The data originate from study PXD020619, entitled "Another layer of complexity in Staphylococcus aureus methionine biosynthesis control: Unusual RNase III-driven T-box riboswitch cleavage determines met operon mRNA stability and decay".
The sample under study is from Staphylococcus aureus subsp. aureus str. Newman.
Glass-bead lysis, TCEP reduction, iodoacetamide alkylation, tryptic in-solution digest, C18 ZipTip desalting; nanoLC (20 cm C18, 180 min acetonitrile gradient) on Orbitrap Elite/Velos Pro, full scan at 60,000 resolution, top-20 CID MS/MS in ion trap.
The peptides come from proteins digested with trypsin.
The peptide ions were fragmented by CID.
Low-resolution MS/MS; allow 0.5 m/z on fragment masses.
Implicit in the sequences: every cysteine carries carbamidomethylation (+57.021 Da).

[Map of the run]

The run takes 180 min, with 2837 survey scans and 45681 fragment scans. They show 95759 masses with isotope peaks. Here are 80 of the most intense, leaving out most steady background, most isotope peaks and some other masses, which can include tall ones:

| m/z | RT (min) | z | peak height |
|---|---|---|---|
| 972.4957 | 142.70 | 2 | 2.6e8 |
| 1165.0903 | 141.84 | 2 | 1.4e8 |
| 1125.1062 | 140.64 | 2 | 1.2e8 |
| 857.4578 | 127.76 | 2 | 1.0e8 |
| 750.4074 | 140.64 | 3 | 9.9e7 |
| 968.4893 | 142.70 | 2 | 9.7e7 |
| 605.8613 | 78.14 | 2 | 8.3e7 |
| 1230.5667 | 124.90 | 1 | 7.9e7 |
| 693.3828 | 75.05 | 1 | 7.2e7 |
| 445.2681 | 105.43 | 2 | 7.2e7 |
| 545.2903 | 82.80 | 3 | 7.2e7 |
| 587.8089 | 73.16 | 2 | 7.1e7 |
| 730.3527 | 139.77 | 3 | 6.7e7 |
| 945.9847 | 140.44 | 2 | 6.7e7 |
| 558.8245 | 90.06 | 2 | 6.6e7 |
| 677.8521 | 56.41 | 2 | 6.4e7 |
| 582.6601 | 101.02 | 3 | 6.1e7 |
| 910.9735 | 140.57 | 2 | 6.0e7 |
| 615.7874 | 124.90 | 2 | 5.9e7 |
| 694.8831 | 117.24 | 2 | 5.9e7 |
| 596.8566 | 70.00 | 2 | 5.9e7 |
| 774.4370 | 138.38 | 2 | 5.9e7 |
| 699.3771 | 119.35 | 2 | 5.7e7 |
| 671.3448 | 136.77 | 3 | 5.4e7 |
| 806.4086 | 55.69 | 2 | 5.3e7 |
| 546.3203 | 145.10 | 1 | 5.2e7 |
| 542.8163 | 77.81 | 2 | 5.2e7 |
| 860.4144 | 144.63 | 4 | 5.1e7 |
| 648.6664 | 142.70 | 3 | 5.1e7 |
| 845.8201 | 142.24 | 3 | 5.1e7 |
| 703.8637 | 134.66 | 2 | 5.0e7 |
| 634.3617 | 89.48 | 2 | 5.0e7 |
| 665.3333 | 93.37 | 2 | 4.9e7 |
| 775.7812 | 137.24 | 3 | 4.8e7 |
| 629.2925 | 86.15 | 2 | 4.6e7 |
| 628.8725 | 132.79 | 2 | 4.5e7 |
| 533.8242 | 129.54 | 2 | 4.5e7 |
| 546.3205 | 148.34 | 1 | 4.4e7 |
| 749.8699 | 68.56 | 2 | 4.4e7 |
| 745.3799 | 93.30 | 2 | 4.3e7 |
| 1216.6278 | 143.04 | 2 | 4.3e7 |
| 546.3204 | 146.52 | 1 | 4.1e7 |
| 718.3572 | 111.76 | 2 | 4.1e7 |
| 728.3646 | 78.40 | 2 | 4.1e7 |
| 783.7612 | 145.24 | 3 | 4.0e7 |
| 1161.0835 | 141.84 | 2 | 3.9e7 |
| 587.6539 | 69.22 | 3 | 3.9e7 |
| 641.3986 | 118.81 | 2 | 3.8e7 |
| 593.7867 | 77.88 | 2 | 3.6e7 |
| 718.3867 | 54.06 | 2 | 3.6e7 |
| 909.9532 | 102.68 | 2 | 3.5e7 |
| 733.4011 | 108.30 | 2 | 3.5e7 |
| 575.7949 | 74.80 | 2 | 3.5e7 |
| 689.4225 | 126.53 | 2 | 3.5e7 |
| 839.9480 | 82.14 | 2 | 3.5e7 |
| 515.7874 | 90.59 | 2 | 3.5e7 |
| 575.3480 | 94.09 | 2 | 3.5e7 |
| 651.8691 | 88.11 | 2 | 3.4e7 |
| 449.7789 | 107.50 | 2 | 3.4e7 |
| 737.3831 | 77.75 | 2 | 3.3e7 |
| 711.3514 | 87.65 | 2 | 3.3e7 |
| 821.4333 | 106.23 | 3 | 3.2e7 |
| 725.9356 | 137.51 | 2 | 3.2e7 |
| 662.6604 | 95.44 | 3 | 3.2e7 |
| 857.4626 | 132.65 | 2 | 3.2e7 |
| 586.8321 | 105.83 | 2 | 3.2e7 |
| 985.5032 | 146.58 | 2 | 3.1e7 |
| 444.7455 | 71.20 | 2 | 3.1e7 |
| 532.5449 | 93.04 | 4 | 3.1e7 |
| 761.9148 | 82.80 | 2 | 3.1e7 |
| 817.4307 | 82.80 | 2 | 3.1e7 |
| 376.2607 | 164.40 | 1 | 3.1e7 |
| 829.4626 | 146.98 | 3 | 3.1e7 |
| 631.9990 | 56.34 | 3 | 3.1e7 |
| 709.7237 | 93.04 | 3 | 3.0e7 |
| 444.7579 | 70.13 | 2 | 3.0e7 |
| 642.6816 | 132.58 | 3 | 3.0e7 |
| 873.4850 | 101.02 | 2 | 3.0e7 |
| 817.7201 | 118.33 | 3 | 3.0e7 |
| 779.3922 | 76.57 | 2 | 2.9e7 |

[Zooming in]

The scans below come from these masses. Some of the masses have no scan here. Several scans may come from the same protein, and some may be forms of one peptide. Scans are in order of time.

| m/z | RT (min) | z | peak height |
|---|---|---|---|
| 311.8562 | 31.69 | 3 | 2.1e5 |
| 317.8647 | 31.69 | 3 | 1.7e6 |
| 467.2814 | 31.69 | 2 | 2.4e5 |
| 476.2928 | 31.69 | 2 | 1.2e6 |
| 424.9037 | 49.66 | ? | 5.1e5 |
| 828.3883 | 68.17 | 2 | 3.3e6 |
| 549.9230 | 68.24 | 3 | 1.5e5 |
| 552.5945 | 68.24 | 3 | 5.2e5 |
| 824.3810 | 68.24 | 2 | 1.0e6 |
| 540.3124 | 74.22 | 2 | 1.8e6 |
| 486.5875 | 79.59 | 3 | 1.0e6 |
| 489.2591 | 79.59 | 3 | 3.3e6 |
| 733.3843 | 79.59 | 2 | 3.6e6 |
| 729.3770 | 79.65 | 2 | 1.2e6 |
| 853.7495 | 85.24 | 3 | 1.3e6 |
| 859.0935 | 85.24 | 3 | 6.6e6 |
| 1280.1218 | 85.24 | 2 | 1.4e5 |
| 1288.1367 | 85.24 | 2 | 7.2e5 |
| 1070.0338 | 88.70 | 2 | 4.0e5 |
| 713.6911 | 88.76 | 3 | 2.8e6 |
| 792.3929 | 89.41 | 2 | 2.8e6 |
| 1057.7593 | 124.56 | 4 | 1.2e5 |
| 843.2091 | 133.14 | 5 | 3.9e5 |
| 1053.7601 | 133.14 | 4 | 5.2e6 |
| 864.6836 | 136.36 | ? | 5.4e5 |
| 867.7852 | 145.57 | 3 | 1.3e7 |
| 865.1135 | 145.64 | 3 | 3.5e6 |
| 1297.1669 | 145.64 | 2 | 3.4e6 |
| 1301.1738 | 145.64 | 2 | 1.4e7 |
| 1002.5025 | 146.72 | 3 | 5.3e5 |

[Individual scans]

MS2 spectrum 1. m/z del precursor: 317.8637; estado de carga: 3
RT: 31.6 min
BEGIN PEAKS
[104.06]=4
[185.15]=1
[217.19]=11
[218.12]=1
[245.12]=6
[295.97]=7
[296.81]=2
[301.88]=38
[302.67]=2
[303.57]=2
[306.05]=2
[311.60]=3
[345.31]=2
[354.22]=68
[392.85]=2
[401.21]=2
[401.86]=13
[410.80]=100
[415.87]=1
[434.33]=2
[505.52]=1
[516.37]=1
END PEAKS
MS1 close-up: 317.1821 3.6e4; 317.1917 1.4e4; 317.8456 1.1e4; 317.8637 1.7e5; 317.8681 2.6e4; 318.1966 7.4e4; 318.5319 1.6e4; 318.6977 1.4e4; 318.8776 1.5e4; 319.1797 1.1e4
Interpretation: MLTTAIK[+8.0142]R[+10.0083] (99%)
Protein: Small ribosomal subunit protein bS18 (rpsR, A6QE49)
Fragment ions: {"a2": 217.19, "b2": 245.12, "y5++": 303.57, "y6-H2O++": 345.31, "y6++": 354.22, "y7-H2O++": 401.86, "y7++": 410.80}

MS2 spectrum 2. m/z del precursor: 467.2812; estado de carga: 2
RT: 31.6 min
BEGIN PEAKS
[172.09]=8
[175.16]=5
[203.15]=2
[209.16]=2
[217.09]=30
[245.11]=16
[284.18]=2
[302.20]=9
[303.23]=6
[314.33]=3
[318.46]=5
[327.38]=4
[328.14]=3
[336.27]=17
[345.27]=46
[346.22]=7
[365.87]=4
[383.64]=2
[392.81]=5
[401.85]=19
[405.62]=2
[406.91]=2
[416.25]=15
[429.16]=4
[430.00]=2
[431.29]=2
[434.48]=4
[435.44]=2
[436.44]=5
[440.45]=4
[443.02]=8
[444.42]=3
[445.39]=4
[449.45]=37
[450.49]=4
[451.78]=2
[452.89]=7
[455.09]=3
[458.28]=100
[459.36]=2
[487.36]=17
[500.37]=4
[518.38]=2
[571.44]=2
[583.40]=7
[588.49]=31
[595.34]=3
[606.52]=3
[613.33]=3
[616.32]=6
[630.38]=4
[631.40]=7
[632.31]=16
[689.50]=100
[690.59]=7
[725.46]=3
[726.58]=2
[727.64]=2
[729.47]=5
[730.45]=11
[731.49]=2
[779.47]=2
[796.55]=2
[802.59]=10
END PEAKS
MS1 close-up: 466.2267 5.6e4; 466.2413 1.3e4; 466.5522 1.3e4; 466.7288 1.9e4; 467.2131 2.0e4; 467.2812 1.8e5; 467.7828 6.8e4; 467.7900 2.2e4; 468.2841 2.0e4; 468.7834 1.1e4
Relative to scan 1, this peptide measures about 18.02 Da lighter. The peaks in common include scan 1's b2. Shifted by that mass, divided by the ion's charge: scan 1's y6++ to 345.27, y7++ to 401.85.
Interpretation: MLTTAIKR (99%)
Protein: Small ribosomal subunit protein bS18 (rpsR, A6QE49)
Fragment ions: {"y1": 175.16, "a2": 217.09, "b2": 245.11, "y2": 303.23, "y6-H2O++": 336.27, "y6++": 345.27, "b3": 346.22, "y7++": 401.85, "y3": 416.25, "b4-H2O": 429.16, "prec-H2O++": 458.28, "y4": 487.36, "b5-H2O": 500.37, "b5": 518.38, "y5-NH3": 571.44, "y5": 588.49, "b6-H2O": 613.33, "b6": 631.40, "y6": 689.50, "y6 isotope": 690.59, "y7": 802.59}

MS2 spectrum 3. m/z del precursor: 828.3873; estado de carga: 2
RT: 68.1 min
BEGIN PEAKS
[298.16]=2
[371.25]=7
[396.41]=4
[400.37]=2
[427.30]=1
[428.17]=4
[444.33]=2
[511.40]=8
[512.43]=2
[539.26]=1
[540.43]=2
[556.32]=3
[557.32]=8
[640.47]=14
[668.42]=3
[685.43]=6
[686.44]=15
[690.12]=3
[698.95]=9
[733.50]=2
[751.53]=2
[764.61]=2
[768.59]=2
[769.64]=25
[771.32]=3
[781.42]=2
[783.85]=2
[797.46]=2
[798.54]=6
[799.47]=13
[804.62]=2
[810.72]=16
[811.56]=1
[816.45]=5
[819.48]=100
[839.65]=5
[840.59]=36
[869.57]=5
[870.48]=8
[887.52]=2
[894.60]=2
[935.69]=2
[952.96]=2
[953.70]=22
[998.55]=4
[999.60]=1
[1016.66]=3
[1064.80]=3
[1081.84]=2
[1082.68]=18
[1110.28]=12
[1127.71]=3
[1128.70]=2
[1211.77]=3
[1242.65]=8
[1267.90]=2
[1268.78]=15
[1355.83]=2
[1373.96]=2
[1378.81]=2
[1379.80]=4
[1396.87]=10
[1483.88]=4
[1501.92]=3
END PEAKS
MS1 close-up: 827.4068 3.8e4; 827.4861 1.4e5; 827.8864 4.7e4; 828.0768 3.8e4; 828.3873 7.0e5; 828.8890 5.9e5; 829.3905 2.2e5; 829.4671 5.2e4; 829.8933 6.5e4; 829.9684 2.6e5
Interpretation: QMQGEEIAEEDLQK[+8.0142] (99%)
Protein: UPF0342 protein NWMN_1737 (NWMN_1737, A6QI27)
Fragment ions: {"b3-NH3": 371.25, "y3": 396.41, "b4-H2O": 427.30, "b4-NH3": 428.17, "y4": 511.40, "y4 isotope": 512.43, "b5-H2O": 556.32, "b5-NH3": 557.32, "y5": 640.47, "b6-H2O": 685.43, "b6-NH3": 686.44, "y12++": 698.95, "y6-H2O": 751.53, "y6": 769.64, "b7-H2O": 798.54, "b7-NH3": 799.47, "b7": 816.45, "prec-H2O++": 819.48, "y7": 840.59, "b8-H2O": 869.57, "b8-NH3": 870.48, "b8": 887.52, "y8-H2O": 935.69, "y8": 953.70, "b9-H2O": 998.55, "b9": 1016.66, "y9-H2O": 1064.80, "y9": 1082.68, "b10-H2O": 1127.71, "y10": 1211.77, "b11-H2O": 1242.65, "y11": 1268.78, "b12-H2O": 1355.83, "y12-H2O": 1378.81, "y12-NH3": 1379.80, "y12": 1396.87, "b13-H2O": 1483.88, "b13": 1501.92}

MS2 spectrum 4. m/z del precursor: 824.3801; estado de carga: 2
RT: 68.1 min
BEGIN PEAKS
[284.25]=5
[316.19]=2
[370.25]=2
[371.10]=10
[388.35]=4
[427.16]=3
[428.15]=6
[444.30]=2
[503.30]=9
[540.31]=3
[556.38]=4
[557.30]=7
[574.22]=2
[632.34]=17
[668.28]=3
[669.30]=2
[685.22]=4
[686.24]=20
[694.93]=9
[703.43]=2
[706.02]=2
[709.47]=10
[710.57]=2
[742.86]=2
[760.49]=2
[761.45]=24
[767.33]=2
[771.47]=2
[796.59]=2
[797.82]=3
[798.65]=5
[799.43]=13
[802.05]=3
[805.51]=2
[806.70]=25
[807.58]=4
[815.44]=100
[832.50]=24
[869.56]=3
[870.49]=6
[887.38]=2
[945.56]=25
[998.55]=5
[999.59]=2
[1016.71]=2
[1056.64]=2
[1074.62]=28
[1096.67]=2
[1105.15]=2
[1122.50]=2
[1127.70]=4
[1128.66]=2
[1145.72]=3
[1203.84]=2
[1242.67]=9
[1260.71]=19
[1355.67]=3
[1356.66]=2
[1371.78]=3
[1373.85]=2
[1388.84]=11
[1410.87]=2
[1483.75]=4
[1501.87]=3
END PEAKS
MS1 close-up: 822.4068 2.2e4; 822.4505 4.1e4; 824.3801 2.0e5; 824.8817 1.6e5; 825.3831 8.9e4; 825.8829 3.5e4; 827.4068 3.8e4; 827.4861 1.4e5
Compared with scan 3, this peptide measures about 8.01 Da lighter. Shifted by that mass: that scan's y4 to 503.30, y5 to 632.34, y6 to 761.45, y7 to 832.50, y8 to 945.56.
Interpretation: QMQGEEIAEEDLQK (99%)
Protein: UPF0342 protein NWMN_1737 (NWMN_1737, A6QI27)
Fragment ions: {"b3-NH3": 371.10, "b4-H2O": 427.16, "b4-NH3": 428.15, "y4": 503.30, "b5-H2O": 556.38, "b5-NH3": 557.30, "b5": 574.22, "y5": 632.34, "b6-H2O": 685.22, "b6-NH3": 686.24, "y12++": 694.93, "b6": 703.43, "y6": 761.45, "b7-NH3": 799.43, "prec-H2O++": 815.44, "y7": 832.50, "b8-H2O": 869.56, "b8-NH3": 870.49, "y8": 945.56, "b9-H2O": 998.55, "y9-H2O": 1056.64, "y9": 1074.62, "b10": 1145.72, "y11-H2O or b11-H2O": 1242.67, "y11": 1260.71, "b12-H2O": 1355.67, "y12-NH3": 1371.78, "y12": 1388.84, "b13-H2O": 1483.75}

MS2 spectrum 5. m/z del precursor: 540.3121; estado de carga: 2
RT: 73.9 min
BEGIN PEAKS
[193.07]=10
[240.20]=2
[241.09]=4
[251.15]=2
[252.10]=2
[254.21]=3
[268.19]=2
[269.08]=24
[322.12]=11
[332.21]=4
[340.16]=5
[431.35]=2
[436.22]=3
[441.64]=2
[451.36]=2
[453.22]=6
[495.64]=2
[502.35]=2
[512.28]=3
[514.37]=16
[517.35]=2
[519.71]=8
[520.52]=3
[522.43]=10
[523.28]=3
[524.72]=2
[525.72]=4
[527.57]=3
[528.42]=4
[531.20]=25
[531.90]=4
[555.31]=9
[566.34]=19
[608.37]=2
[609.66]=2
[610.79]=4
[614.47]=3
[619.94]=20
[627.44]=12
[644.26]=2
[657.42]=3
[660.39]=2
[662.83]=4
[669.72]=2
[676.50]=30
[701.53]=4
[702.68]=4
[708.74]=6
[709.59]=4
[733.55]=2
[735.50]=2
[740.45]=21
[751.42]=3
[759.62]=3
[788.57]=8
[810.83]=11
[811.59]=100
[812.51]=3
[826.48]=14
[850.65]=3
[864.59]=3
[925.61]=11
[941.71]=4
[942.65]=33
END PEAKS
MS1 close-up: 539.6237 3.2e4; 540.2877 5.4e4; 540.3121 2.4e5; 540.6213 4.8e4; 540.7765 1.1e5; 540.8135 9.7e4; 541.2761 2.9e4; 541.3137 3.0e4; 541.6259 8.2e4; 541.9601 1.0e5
Interpretation: HMALLPYVK[+8.0142] (99%)
Protein: Small ribosomal subunit protein bS18 (rpsR, A6QE49)
Fragment ions: {"a2": 241.09, "b2-H2O": 251.15, "y2": 254.21, "b2": 269.08, "b3-H2O": 322.12, "b3": 340.16, "b4": 453.22, "y4": 514.37, "prec-H2O++": 531.20, "b5": 566.34, "y5": 627.44, "y6": 740.45, "y7": 811.59, "y7 isotope": 812.51, "b7": 826.48, "b8 or y8-NH3": 925.61, "y8": 942.65}

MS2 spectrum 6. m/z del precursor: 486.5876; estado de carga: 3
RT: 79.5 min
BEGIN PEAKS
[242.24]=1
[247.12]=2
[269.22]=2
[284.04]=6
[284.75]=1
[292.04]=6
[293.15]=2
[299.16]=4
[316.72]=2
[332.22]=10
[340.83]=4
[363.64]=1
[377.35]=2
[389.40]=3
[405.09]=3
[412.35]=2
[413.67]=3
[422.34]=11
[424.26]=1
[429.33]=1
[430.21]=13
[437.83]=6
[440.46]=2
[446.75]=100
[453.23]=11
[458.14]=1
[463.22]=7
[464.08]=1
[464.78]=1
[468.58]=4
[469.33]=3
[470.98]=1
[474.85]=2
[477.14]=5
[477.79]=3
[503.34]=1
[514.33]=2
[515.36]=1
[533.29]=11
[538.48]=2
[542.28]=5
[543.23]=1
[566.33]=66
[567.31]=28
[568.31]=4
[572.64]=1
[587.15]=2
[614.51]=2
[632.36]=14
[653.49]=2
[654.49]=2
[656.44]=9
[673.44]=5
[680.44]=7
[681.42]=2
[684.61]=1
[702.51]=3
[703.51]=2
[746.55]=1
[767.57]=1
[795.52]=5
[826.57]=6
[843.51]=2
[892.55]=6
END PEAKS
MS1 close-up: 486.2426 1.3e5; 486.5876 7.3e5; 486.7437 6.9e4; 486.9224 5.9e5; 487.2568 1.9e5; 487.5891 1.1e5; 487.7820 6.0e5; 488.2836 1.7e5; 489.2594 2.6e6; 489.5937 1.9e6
Relative to scan 5, the neutral mass is about 378.13 Da heavier. The peaks in common include that scan's b2, b4, b5 and b7. Shifted by that mass: that scan's y2 to 632.36 (y5 here), y4 to 892.55 (y7 here).
Interpretation: HMALLPYVKEEQ (99%)
Protein: Small ribosomal subunit protein bS18 (rpsR, A6QE49)
Fragment ions: {"b2": 269.22, "b6++": 332.22, "b7++": 413.67, "y7++": 446.75, "b4": 453.23, "b8++": 463.22, "y4": 533.29, "b5": 566.33, "b5 isotope": 567.31, "y5": 632.36, "b11++": 656.44, "y6": 795.52, "b7": 826.57, "y7": 892.55}

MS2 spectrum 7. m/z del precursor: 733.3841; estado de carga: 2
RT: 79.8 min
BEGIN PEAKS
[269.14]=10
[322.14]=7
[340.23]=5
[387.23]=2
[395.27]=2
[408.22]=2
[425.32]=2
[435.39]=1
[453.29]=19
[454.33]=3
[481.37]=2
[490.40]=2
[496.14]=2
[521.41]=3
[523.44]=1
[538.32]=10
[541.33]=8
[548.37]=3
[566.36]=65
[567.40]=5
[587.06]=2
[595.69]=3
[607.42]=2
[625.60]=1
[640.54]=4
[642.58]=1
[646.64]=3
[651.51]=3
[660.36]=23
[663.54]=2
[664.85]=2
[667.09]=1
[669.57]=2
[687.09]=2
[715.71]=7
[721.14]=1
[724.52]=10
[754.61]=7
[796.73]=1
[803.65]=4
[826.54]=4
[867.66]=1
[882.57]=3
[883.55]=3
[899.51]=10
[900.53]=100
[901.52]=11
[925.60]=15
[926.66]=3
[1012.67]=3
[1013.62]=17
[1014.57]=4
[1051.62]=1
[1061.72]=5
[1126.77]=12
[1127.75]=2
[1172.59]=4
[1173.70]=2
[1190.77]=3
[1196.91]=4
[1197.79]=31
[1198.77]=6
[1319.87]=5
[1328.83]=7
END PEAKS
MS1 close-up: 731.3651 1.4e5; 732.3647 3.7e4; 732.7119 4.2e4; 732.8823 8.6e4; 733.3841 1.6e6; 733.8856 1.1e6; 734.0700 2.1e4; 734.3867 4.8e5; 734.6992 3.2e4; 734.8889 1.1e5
Relative to scan 6, this peptide measures about 8.01 Da heavier. The peaks in common include that scan's b2, b4, b5 and b7. Moved by the same mass, divided by the ion's charge: scan 6's b11++ to 660.36, y4 to 541.33, y5 to 640.54, y7 to 900.53.
Interpretation: HMALLPYVK[+8.0142]EEQ (99%)
Protein: Small ribosomal subunit protein bS18 (rpsR, A6QE49)
Fragment ions: {"b2": 269.14, "b3-H2O": 322.14, "b3": 340.23, "a4": 425.32, "b4": 453.29, "b4 isotope": 454.33, "a5": 538.32, "y4": 541.33, "b5-H2O": 548.37, "b5": 566.36, "b5 isotope": 567.40, "y5": 640.54, "b11++": 660.36, "b6": 663.54, "prec-H2O++": 724.52, "b7": 826.54, "y7-H2O": 882.57, "y7": 900.53, "y7 isotope": 901.52, "b8": 925.60, "b8 isotope": 926.66, "y8": 1013.62, "y8 isotope": 1014.57, "b9": 1061.72, "y9": 1126.77, "y9 isotope": 1127.75, "b10": 1190.77, "y10": 1197.79, "y10 isotope": 1198.77, "b11": 1319.87, "y11": 1328.83}

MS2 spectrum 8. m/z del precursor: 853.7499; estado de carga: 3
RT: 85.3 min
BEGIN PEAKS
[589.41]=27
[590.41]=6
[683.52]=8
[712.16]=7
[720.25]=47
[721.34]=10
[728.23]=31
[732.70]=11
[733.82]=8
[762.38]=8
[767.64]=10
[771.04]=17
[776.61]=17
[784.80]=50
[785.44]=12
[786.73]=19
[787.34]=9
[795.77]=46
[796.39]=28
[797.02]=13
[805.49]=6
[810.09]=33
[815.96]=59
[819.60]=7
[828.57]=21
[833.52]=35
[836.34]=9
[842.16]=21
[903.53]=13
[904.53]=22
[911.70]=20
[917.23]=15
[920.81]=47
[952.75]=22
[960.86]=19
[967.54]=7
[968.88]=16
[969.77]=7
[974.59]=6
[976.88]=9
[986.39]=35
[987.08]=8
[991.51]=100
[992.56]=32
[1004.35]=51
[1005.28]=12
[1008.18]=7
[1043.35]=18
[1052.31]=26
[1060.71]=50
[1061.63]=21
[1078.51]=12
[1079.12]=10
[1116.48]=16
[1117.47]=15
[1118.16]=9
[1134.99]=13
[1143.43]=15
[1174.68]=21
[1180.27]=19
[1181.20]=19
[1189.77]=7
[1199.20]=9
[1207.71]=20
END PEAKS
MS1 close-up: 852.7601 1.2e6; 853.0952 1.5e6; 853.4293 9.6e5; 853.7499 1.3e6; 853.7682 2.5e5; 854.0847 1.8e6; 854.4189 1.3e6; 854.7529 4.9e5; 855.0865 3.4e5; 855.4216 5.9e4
Interpretation: AQEQAQAIEKDENISALMNAEQK (99%)
Protein: UPF0342 protein NWMN_1737 (NWMN_1737, A6QI27)
Fragment ions: {"y5": 589.41, "y5 isotope": 590.41, "y6": 720.25, "y6 isotope": 721.34, "b13++": 728.23, "b14++": 784.80, "y14++": 795.77, "b15-H2O++": 819.60, "b15++": 828.57, "y7": 833.52, "y8": 904.53, "b17-H2O++": 911.70, "y16++": 917.23, "b17++": 920.81, "y17++": 952.75, "y9-NH3": 974.59, "b18++": 986.39, "y9": 991.51, "y9 isotope": 992.56, "b19++ or y19-H2O++": 1043.35, "y19++": 1052.31, "b20++": 1078.51, "b21++": 1143.43}

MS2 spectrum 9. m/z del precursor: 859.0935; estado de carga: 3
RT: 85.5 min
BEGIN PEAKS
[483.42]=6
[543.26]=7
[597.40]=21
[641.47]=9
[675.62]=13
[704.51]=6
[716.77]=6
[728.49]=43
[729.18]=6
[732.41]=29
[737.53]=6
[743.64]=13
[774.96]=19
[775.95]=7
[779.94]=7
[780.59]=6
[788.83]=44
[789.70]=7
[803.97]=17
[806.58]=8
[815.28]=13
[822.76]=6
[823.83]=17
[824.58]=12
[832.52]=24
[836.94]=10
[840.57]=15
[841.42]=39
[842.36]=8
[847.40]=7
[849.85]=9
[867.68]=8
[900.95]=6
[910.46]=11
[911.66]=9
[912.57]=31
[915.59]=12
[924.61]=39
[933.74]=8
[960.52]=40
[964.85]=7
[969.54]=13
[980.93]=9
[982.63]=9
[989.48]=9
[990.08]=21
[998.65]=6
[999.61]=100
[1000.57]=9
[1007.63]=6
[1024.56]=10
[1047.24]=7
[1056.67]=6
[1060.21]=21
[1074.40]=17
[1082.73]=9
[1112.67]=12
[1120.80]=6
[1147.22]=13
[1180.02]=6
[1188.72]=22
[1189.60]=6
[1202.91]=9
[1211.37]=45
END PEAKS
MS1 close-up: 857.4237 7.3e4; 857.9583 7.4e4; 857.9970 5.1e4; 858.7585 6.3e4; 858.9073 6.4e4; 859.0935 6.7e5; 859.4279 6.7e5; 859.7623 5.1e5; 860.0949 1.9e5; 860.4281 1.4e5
Against scan 8, the neutral mass is about 16.03 Da heavier. Shifted by that mass, divided by the ion's charge: that scan's y14++ to 803.97, y17++ to 960.52, y19++ to 1060.21.
Interpretation: AQEQAQAIEK[+8.0142]DENISALMNAEQK[+8.0142] (99%)
Protein: UPF0342 protein NWMN_1737 (NWMN_1737, A6QI27)
Fragment ions: {"y4": 483.42, "y5": 597.40, "b12++": 675.62, "y6": 728.49, "b13++": 732.41, "b14-H2O++": 779.94, "b14++": 788.83, "y14++": 803.97, "b15++": 832.52, "b8": 840.57, "y7": 841.42, "y7 isotope": 842.36, "y8": 912.57, "b17-H2O++": 915.59, "b17++": 924.61, "y17++": 960.52, "b9": 969.54, "b18++": 990.08, "y9": 999.61, "y9 isotope": 1000.57, "y18++": 1024.56, "b19++": 1047.24, "y19++": 1060.21, "b20++": 1082.73, "y10": 1112.67, "b21++": 1147.22, "y21++": 1188.72, "b22++": 1211.37}

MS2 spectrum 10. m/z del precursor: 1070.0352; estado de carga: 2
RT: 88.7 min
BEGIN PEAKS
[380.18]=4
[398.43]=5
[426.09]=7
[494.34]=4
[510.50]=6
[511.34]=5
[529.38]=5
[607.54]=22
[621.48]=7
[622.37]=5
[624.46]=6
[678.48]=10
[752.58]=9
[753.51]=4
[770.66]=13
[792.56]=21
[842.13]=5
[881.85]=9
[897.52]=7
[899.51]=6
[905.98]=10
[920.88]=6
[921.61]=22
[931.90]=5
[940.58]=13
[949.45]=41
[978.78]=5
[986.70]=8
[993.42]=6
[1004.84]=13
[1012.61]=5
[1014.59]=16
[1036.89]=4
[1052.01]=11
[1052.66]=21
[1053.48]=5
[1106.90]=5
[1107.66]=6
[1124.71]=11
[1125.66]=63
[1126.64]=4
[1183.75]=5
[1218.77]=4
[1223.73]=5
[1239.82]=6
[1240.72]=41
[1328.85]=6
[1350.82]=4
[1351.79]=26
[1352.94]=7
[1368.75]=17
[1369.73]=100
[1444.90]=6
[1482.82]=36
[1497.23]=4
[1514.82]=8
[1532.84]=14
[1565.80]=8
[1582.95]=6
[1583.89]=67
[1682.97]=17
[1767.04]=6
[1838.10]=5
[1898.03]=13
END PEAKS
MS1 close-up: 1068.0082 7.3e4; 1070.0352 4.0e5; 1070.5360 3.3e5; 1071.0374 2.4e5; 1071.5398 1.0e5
Interpretation: IQSQVTIEDGFENAPHAFK[+8.0142] (99%)
Protein: Uncharacterized protein (NWMN_2091, A0A0H3KI57)
Fragment ions: {"y4": 510.50, "y5": 607.54, "y6": 678.48, "b7-H2O": 752.58, "b7": 770.66, "y7": 792.56, "y15++": 842.13, "b8": 899.51, "y16++": 905.98, "y8": 921.61, "y17-H2O++": 940.58, "y17++": 949.45, "a9": 986.70, "y18-H2O++": 1004.84, "b9": 1014.59, "y10-H2O": 1107.66, "y10": 1125.66, "y10 isotope": 1126.64, "b11": 1218.77, "y11-NH3": 1223.73, "y11": 1240.72, "y12-H2O": 1351.79, "y12-H2O isotope": 1352.94, "y12": 1369.73, "b13-NH3": 1444.90, "y13": 1482.82, "b14-H2O": 1514.82, "b14": 1532.84, "y14-H2O": 1565.80, "y14": 1583.89, "y15": 1682.97, "b16": 1767.04, "b17": 1838.10, "y17": 1898.03}

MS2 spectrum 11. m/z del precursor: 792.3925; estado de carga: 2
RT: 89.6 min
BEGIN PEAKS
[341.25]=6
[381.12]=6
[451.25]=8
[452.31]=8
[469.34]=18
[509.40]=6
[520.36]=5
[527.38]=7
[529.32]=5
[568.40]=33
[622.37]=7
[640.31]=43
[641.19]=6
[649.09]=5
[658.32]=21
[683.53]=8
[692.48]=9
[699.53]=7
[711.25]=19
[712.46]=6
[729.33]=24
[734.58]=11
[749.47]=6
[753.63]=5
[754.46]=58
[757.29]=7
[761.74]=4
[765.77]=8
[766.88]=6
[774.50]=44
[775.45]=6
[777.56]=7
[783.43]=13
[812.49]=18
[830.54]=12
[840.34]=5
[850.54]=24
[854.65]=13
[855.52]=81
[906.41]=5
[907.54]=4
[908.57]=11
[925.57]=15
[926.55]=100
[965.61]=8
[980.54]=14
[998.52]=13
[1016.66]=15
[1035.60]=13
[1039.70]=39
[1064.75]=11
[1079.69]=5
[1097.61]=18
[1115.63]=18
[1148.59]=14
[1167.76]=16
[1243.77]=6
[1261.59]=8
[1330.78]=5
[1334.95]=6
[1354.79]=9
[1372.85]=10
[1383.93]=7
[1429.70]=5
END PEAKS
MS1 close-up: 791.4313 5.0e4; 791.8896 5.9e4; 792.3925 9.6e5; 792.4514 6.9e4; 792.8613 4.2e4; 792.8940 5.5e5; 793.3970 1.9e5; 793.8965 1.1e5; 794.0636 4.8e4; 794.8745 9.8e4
Interpretation: EASEQLATWVQEGK[+8.0142] (99%)
Protein: Uncharacterized protein (NWMN_2091, A0A0H3KI57)
Fragment ions: {"y3": 341.25, "y4-H2O": 451.25, "y4": 469.34, "y9++": 520.36, "b5-H2O": 527.38, "y5": 568.40, "b6-H2O": 640.31, "b6-H2O isotope": 641.19, "y11++": 649.09, "b6": 658.32, "y12++": 692.48, "b7": 729.33, "y6": 754.46, "prec-H2O++": 783.43, "b8-H2O": 812.49, "b8": 830.54, "y7": 855.52, "y8-H2O": 908.57, "y8": 926.55, "b9-H2O": 998.52, "b9": 1016.66, "y9": 1039.70, "b10-H2O": 1097.61, "b10": 1115.63, "y10": 1167.76, "b11": 1243.77, "b12-H2O": 1354.79, "b12": 1372.85, "b13": 1429.70}

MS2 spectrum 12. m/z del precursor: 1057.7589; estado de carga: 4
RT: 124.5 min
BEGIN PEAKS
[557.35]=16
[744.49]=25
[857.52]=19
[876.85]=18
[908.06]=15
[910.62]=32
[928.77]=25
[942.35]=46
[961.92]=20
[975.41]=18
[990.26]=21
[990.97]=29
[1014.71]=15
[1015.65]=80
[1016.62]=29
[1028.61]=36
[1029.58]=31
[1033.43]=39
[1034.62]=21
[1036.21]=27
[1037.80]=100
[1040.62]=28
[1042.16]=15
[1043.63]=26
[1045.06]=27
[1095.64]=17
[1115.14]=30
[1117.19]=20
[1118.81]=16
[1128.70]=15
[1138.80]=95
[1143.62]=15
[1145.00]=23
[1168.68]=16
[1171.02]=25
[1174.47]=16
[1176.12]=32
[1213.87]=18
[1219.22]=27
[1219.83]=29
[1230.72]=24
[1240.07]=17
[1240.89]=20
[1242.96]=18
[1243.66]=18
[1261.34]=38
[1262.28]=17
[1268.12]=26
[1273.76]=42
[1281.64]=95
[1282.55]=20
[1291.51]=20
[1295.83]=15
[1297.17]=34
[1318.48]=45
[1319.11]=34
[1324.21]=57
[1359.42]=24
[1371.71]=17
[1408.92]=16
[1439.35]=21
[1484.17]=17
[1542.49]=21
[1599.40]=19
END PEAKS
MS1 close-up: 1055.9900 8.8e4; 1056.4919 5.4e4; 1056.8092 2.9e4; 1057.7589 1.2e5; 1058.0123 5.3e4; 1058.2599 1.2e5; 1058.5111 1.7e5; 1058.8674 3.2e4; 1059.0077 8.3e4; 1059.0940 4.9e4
Interpretation: QMQGEEIAEEDLQK[+8.0142]AQEQAQAIEK[+8.0142]DENISALM[+15.9949]NAEQK[+8.0142] (90%)
Protein: UPF0342 protein NWMN_1737 (NWMN_1737, A6QI27)
Fragment ions: {"y6": 744.49, "y7": 857.52, "y9": 1015.65, "y9 isotope": 1016.62, "y27+++": 1028.61, "y10": 1128.70, "y31+++": 1176.12, "y32+++": 1219.22, "y12": 1371.71, "y27++": 1542.49}

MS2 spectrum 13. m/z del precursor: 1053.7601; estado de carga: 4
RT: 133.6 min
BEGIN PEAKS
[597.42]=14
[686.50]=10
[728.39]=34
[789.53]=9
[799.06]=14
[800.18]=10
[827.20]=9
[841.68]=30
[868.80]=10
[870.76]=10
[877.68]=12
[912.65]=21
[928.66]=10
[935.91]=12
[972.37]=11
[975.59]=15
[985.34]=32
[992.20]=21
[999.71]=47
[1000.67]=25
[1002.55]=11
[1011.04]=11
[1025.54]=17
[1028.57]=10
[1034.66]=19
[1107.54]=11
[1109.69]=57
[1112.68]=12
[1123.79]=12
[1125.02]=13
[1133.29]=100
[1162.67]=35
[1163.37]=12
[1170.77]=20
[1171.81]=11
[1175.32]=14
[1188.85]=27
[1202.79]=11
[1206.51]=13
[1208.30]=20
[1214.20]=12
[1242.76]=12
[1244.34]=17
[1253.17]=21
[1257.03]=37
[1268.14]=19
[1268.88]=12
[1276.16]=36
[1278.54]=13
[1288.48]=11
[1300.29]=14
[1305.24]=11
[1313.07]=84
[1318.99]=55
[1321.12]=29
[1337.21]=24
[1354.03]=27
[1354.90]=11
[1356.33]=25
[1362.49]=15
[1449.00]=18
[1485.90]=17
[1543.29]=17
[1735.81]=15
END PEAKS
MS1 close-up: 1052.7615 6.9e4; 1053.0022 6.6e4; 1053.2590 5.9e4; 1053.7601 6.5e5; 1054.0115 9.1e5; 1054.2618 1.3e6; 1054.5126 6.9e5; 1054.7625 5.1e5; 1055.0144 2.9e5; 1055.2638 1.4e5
Relative to scan 12, this peptide measures about 16.00 Da lighter. Shifted by that mass: scan 12's y6 to 728.39, y7 to 841.68, y9 to 999.71, y10 to 1112.68.
Interpretation: QMQGEEIAEEDLQK[+8.0142]AQEQAQAIEK[+8.0142]DENISALMNAEQK[+8.0142] (90%)
Protein: UPF0342 protein NWMN_1737 (NWMN_1737, A6QI27)
Fragment ions: {"y5": 597.42, "b6-NH3": 686.50, "y6": 728.39, "y7": 841.68, "y15++": 868.80, "y8": 912.65, "y26+++": 985.34, "y9": 999.71, "y9 isotope": 1000.67, "y29+++": 1109.69, "y10": 1112.68, "y30+++": 1133.29, "b31+++": 1162.67, "y21++": 1188.85, "y33+++": 1257.03, "y23++": 1288.48, "y24++": 1356.33, "y15": 1735.81}

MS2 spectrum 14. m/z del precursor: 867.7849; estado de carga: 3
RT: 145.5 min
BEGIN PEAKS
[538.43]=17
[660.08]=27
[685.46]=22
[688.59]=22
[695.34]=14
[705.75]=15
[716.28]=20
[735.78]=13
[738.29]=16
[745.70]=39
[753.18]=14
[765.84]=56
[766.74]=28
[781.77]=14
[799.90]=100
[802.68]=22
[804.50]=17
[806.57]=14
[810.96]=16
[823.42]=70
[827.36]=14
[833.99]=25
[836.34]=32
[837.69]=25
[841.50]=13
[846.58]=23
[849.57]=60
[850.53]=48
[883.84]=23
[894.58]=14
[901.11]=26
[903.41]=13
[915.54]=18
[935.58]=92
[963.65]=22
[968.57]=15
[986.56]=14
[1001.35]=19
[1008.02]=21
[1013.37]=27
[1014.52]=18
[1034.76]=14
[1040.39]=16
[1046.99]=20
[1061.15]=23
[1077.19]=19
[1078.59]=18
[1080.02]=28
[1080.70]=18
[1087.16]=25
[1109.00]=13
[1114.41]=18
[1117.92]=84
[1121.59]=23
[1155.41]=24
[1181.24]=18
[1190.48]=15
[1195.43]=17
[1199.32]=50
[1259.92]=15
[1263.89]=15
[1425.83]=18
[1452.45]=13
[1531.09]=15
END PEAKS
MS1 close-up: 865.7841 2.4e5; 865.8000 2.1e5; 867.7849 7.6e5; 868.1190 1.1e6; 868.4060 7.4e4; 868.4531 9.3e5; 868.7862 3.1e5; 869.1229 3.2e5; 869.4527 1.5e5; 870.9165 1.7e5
Interpretation: MSQVFQEINQIIVK[+8.0142]PLDEIYAD (90%)
Protein: UPF0342 protein NWMN_1737 (NWMN_1737, A6QI27)
Fragment ions: {"b11++": 660.08, "b13++": 765.84, "b14++": 833.99, "y8": 935.58, "b8": 963.65, "b18++": 1061.15, "y18++": 1078.59, "b19++": 1117.92, "b20-H2O++": 1190.48, "b20++": 1199.32, "b13": 1531.09}

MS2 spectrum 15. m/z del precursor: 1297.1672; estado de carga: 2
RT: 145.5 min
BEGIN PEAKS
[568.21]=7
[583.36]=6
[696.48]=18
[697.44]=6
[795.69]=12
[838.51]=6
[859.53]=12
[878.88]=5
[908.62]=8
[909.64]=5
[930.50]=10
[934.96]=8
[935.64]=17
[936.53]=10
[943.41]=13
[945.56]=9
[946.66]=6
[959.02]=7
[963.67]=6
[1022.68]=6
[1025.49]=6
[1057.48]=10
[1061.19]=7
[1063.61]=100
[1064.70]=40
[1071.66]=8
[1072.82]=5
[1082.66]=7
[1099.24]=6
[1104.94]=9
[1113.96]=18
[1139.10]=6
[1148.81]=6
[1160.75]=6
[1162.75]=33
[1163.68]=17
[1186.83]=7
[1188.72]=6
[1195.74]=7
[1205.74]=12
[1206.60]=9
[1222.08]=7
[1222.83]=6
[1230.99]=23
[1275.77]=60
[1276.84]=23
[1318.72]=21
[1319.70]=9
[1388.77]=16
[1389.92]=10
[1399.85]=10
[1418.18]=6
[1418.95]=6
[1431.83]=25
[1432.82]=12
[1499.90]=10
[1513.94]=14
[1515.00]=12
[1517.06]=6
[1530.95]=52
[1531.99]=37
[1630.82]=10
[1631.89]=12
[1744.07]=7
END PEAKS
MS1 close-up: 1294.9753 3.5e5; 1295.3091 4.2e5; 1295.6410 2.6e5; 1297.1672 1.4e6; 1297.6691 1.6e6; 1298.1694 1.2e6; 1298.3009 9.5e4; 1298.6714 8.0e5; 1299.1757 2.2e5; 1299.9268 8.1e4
Relative to scan 14, the neutral mass is about 8.01 Da lighter. Recurring here: scan 14's b8 and b13. Moved by the same mass, divided by the ion's charge: that scan's b19++ to 1113.96.
Interpretation: MSQVFQEINQIIVKPLDEIYAD (99%)
Protein: UPF0342 protein NWMN_1737 (NWMN_1737, A6QI27)
Fragment ions: {"y7": 838.51, "y8 or a8": 935.64, "b8-H2O": 945.56, "b8": 963.67, "y9": 1063.61, "y9 isotope": 1064.70, "b19++": 1113.96, "y10": 1162.75, "y10 isotope": 1163.68, "b10-NH3": 1188.72, "b10": 1205.74, "b10 isotope": 1206.60, "b21++": 1230.99, "y11": 1275.77, "y11 isotope": 1276.84, "b11": 1318.72, "b11 isotope": 1319.70, "y12": 1388.77, "y12 isotope": 1389.92, "b12": 1431.83, "b12 isotope": 1432.82, "y13-NH3": 1499.90, "b13-NH3": 1513.94, "b13-NH3 isotope": 1515.00, "y13": 1517.06, "b13": 1530.95, "b13 isotope": 1531.99, "y14": 1630.82, "y14 isotope": 1631.89, "y15": 1744.07}

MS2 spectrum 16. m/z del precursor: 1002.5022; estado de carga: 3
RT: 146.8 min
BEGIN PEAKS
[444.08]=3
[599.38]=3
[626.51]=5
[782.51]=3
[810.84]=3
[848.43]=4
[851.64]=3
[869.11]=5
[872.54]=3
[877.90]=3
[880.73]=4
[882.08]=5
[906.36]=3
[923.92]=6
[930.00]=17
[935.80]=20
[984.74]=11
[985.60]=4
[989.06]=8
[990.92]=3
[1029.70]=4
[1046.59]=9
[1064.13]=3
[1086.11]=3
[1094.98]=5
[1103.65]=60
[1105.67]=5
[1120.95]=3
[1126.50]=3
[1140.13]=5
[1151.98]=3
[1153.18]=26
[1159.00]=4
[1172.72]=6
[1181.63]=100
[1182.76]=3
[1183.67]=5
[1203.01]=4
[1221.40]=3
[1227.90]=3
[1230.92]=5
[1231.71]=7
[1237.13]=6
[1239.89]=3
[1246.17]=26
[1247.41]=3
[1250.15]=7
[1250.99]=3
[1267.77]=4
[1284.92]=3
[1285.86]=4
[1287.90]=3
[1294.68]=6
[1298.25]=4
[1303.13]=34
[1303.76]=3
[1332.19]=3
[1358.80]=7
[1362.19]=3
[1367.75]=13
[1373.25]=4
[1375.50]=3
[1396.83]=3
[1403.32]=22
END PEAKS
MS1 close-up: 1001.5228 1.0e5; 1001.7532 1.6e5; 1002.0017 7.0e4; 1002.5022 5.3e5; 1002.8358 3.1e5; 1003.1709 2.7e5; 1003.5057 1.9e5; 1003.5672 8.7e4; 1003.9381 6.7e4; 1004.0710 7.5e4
Interpretation: SIAENEGVNDTLVIELACLLHDTVDEK[+8.0142] (99%)
Protein: Uncharacterized protein (NWMN_1993, A0A0H3K9L5)
Fragment ions: {"y5": 599.38, "y15++": 882.08, "y25+++": 935.80, "y17++": 989.06, "y18++": 1046.59, "y19++": 1103.65, "y20++": 1153.18, "y21++": 1181.63, "y23++": 1303.13, "y24++": 1367.75, "y25++": 1403.32}

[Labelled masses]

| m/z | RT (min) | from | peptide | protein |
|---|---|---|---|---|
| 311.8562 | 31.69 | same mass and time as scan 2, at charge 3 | MLTTAIKR | rpsR |
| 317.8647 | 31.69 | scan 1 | MLTTAIK[+8.0142]R[+10.0083] | rpsR |
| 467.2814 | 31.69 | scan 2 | MLTTAIKR | rpsR |
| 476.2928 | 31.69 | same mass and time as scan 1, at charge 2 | MLTTAIK[+8.0142]R[+10.0083] | rpsR |
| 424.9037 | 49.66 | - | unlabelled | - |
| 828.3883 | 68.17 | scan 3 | QMQGEEIAEEDLQK[+8.0142] | NWMN_1737 |
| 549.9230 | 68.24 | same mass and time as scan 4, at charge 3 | QMQGEEIAEEDLQK | NWMN_1737 |
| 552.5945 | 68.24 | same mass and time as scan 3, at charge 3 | QMQGEEIAEEDLQK[+8.0142] | NWMN_1737 |
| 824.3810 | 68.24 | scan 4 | QMQGEEIAEEDLQK | NWMN_1737 |
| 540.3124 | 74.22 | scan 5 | HMALLPYVK[+8.0142] | rpsR |
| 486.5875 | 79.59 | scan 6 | HMALLPYVKEEQ | rpsR |
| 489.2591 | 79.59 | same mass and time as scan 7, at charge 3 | HMALLPYVK[+8.0142]EEQ | rpsR |
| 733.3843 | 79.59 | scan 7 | HMALLPYVK[+8.0142]EEQ | rpsR |
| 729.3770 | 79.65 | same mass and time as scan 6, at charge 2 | HMALLPYVKEEQ | rpsR |
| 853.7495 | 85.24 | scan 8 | AQEQAQAIEKDENISALMNAEQK | NWMN_1737 |
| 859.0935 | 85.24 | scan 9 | AQEQAQAIEK[+8.0142]DENISALMNAEQK[+8.0142] | NWMN_1737 |
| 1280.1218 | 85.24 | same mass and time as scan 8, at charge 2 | AQEQAQAIEKDENISALMNAEQK | NWMN_1737 |
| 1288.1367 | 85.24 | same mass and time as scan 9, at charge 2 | AQEQAQAIEK[+8.0142]DENISALMNAEQK[+8.0142] | NWMN_1737 |
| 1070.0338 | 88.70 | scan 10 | IQSQVTIEDGFENAPHAFK[+8.0142] | Uncharacterized protein (A0A0H3KI57) |
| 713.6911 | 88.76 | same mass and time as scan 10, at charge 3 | IQSQVTIEDGFENAPHAFK[+8.0142] | Uncharacterized protein (A0A0H3KI57) |
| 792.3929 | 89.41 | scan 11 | EASEQLATWVQEGK[+8.0142] | Uncharacterized protein (A0A0H3KI57) |
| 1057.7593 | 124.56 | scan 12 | QMQGEEIAEEDLQK[+8.0142]AQEQAQAIEK[+8.0142]DENISALM[+15.9949]NAEQK[+8.0142] | NWMN_1737 |
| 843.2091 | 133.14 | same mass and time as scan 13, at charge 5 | QMQGEEIAEEDLQK[+8.0142]AQEQAQAIEK[+8.0142]DENISALMNAEQK[+8.0142] | NWMN_1737 |
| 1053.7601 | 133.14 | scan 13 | QMQGEEIAEEDLQK[+8.0142]AQEQAQAIEK[+8.0142]DENISALMNAEQK[+8.0142] | NWMN_1737 |
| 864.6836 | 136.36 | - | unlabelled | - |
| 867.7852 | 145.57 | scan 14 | MSQVFQEINQIIVK[+8.0142]PLDEIYAD | NWMN_1737 |
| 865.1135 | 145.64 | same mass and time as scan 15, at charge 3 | MSQVFQEINQIIVKPLDEIYAD | NWMN_1737 |
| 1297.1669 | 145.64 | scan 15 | MSQVFQEINQIIVKPLDEIYAD | NWMN_1737 |
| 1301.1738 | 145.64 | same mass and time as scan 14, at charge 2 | MSQVFQEINQIIVK[+8.0142]PLDEIYAD | NWMN_1737 |
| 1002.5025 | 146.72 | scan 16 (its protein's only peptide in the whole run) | SIAENEGVNDTLVIELACLLHDTVDEK[+8.0142] | Uncharacterized protein (A0A0H3K9L5) (rests on one peptide) |

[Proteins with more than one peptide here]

- Scans 1, 2, 5, 6 and 7: 3 peptides of Small ribosomal subunit protein bS18 (rpsR, A6QE49). These scans cover residues 59-66 and 69-80 of its 80 residues.
- Scans 3, 4, 8, 9, 12, 13, 14 and 15: 4 peptides of UPF0342 protein NWMN_1737 (NWMN_1737, A6QI27). These scans cover residues 56-114 of its 114 residues.
- Scans 10 and 11: 2 peptides of Uncharacterized protein (NWMN_2091, A0A0H3KI57). These scans cover residues 284-316 of its 333 residues.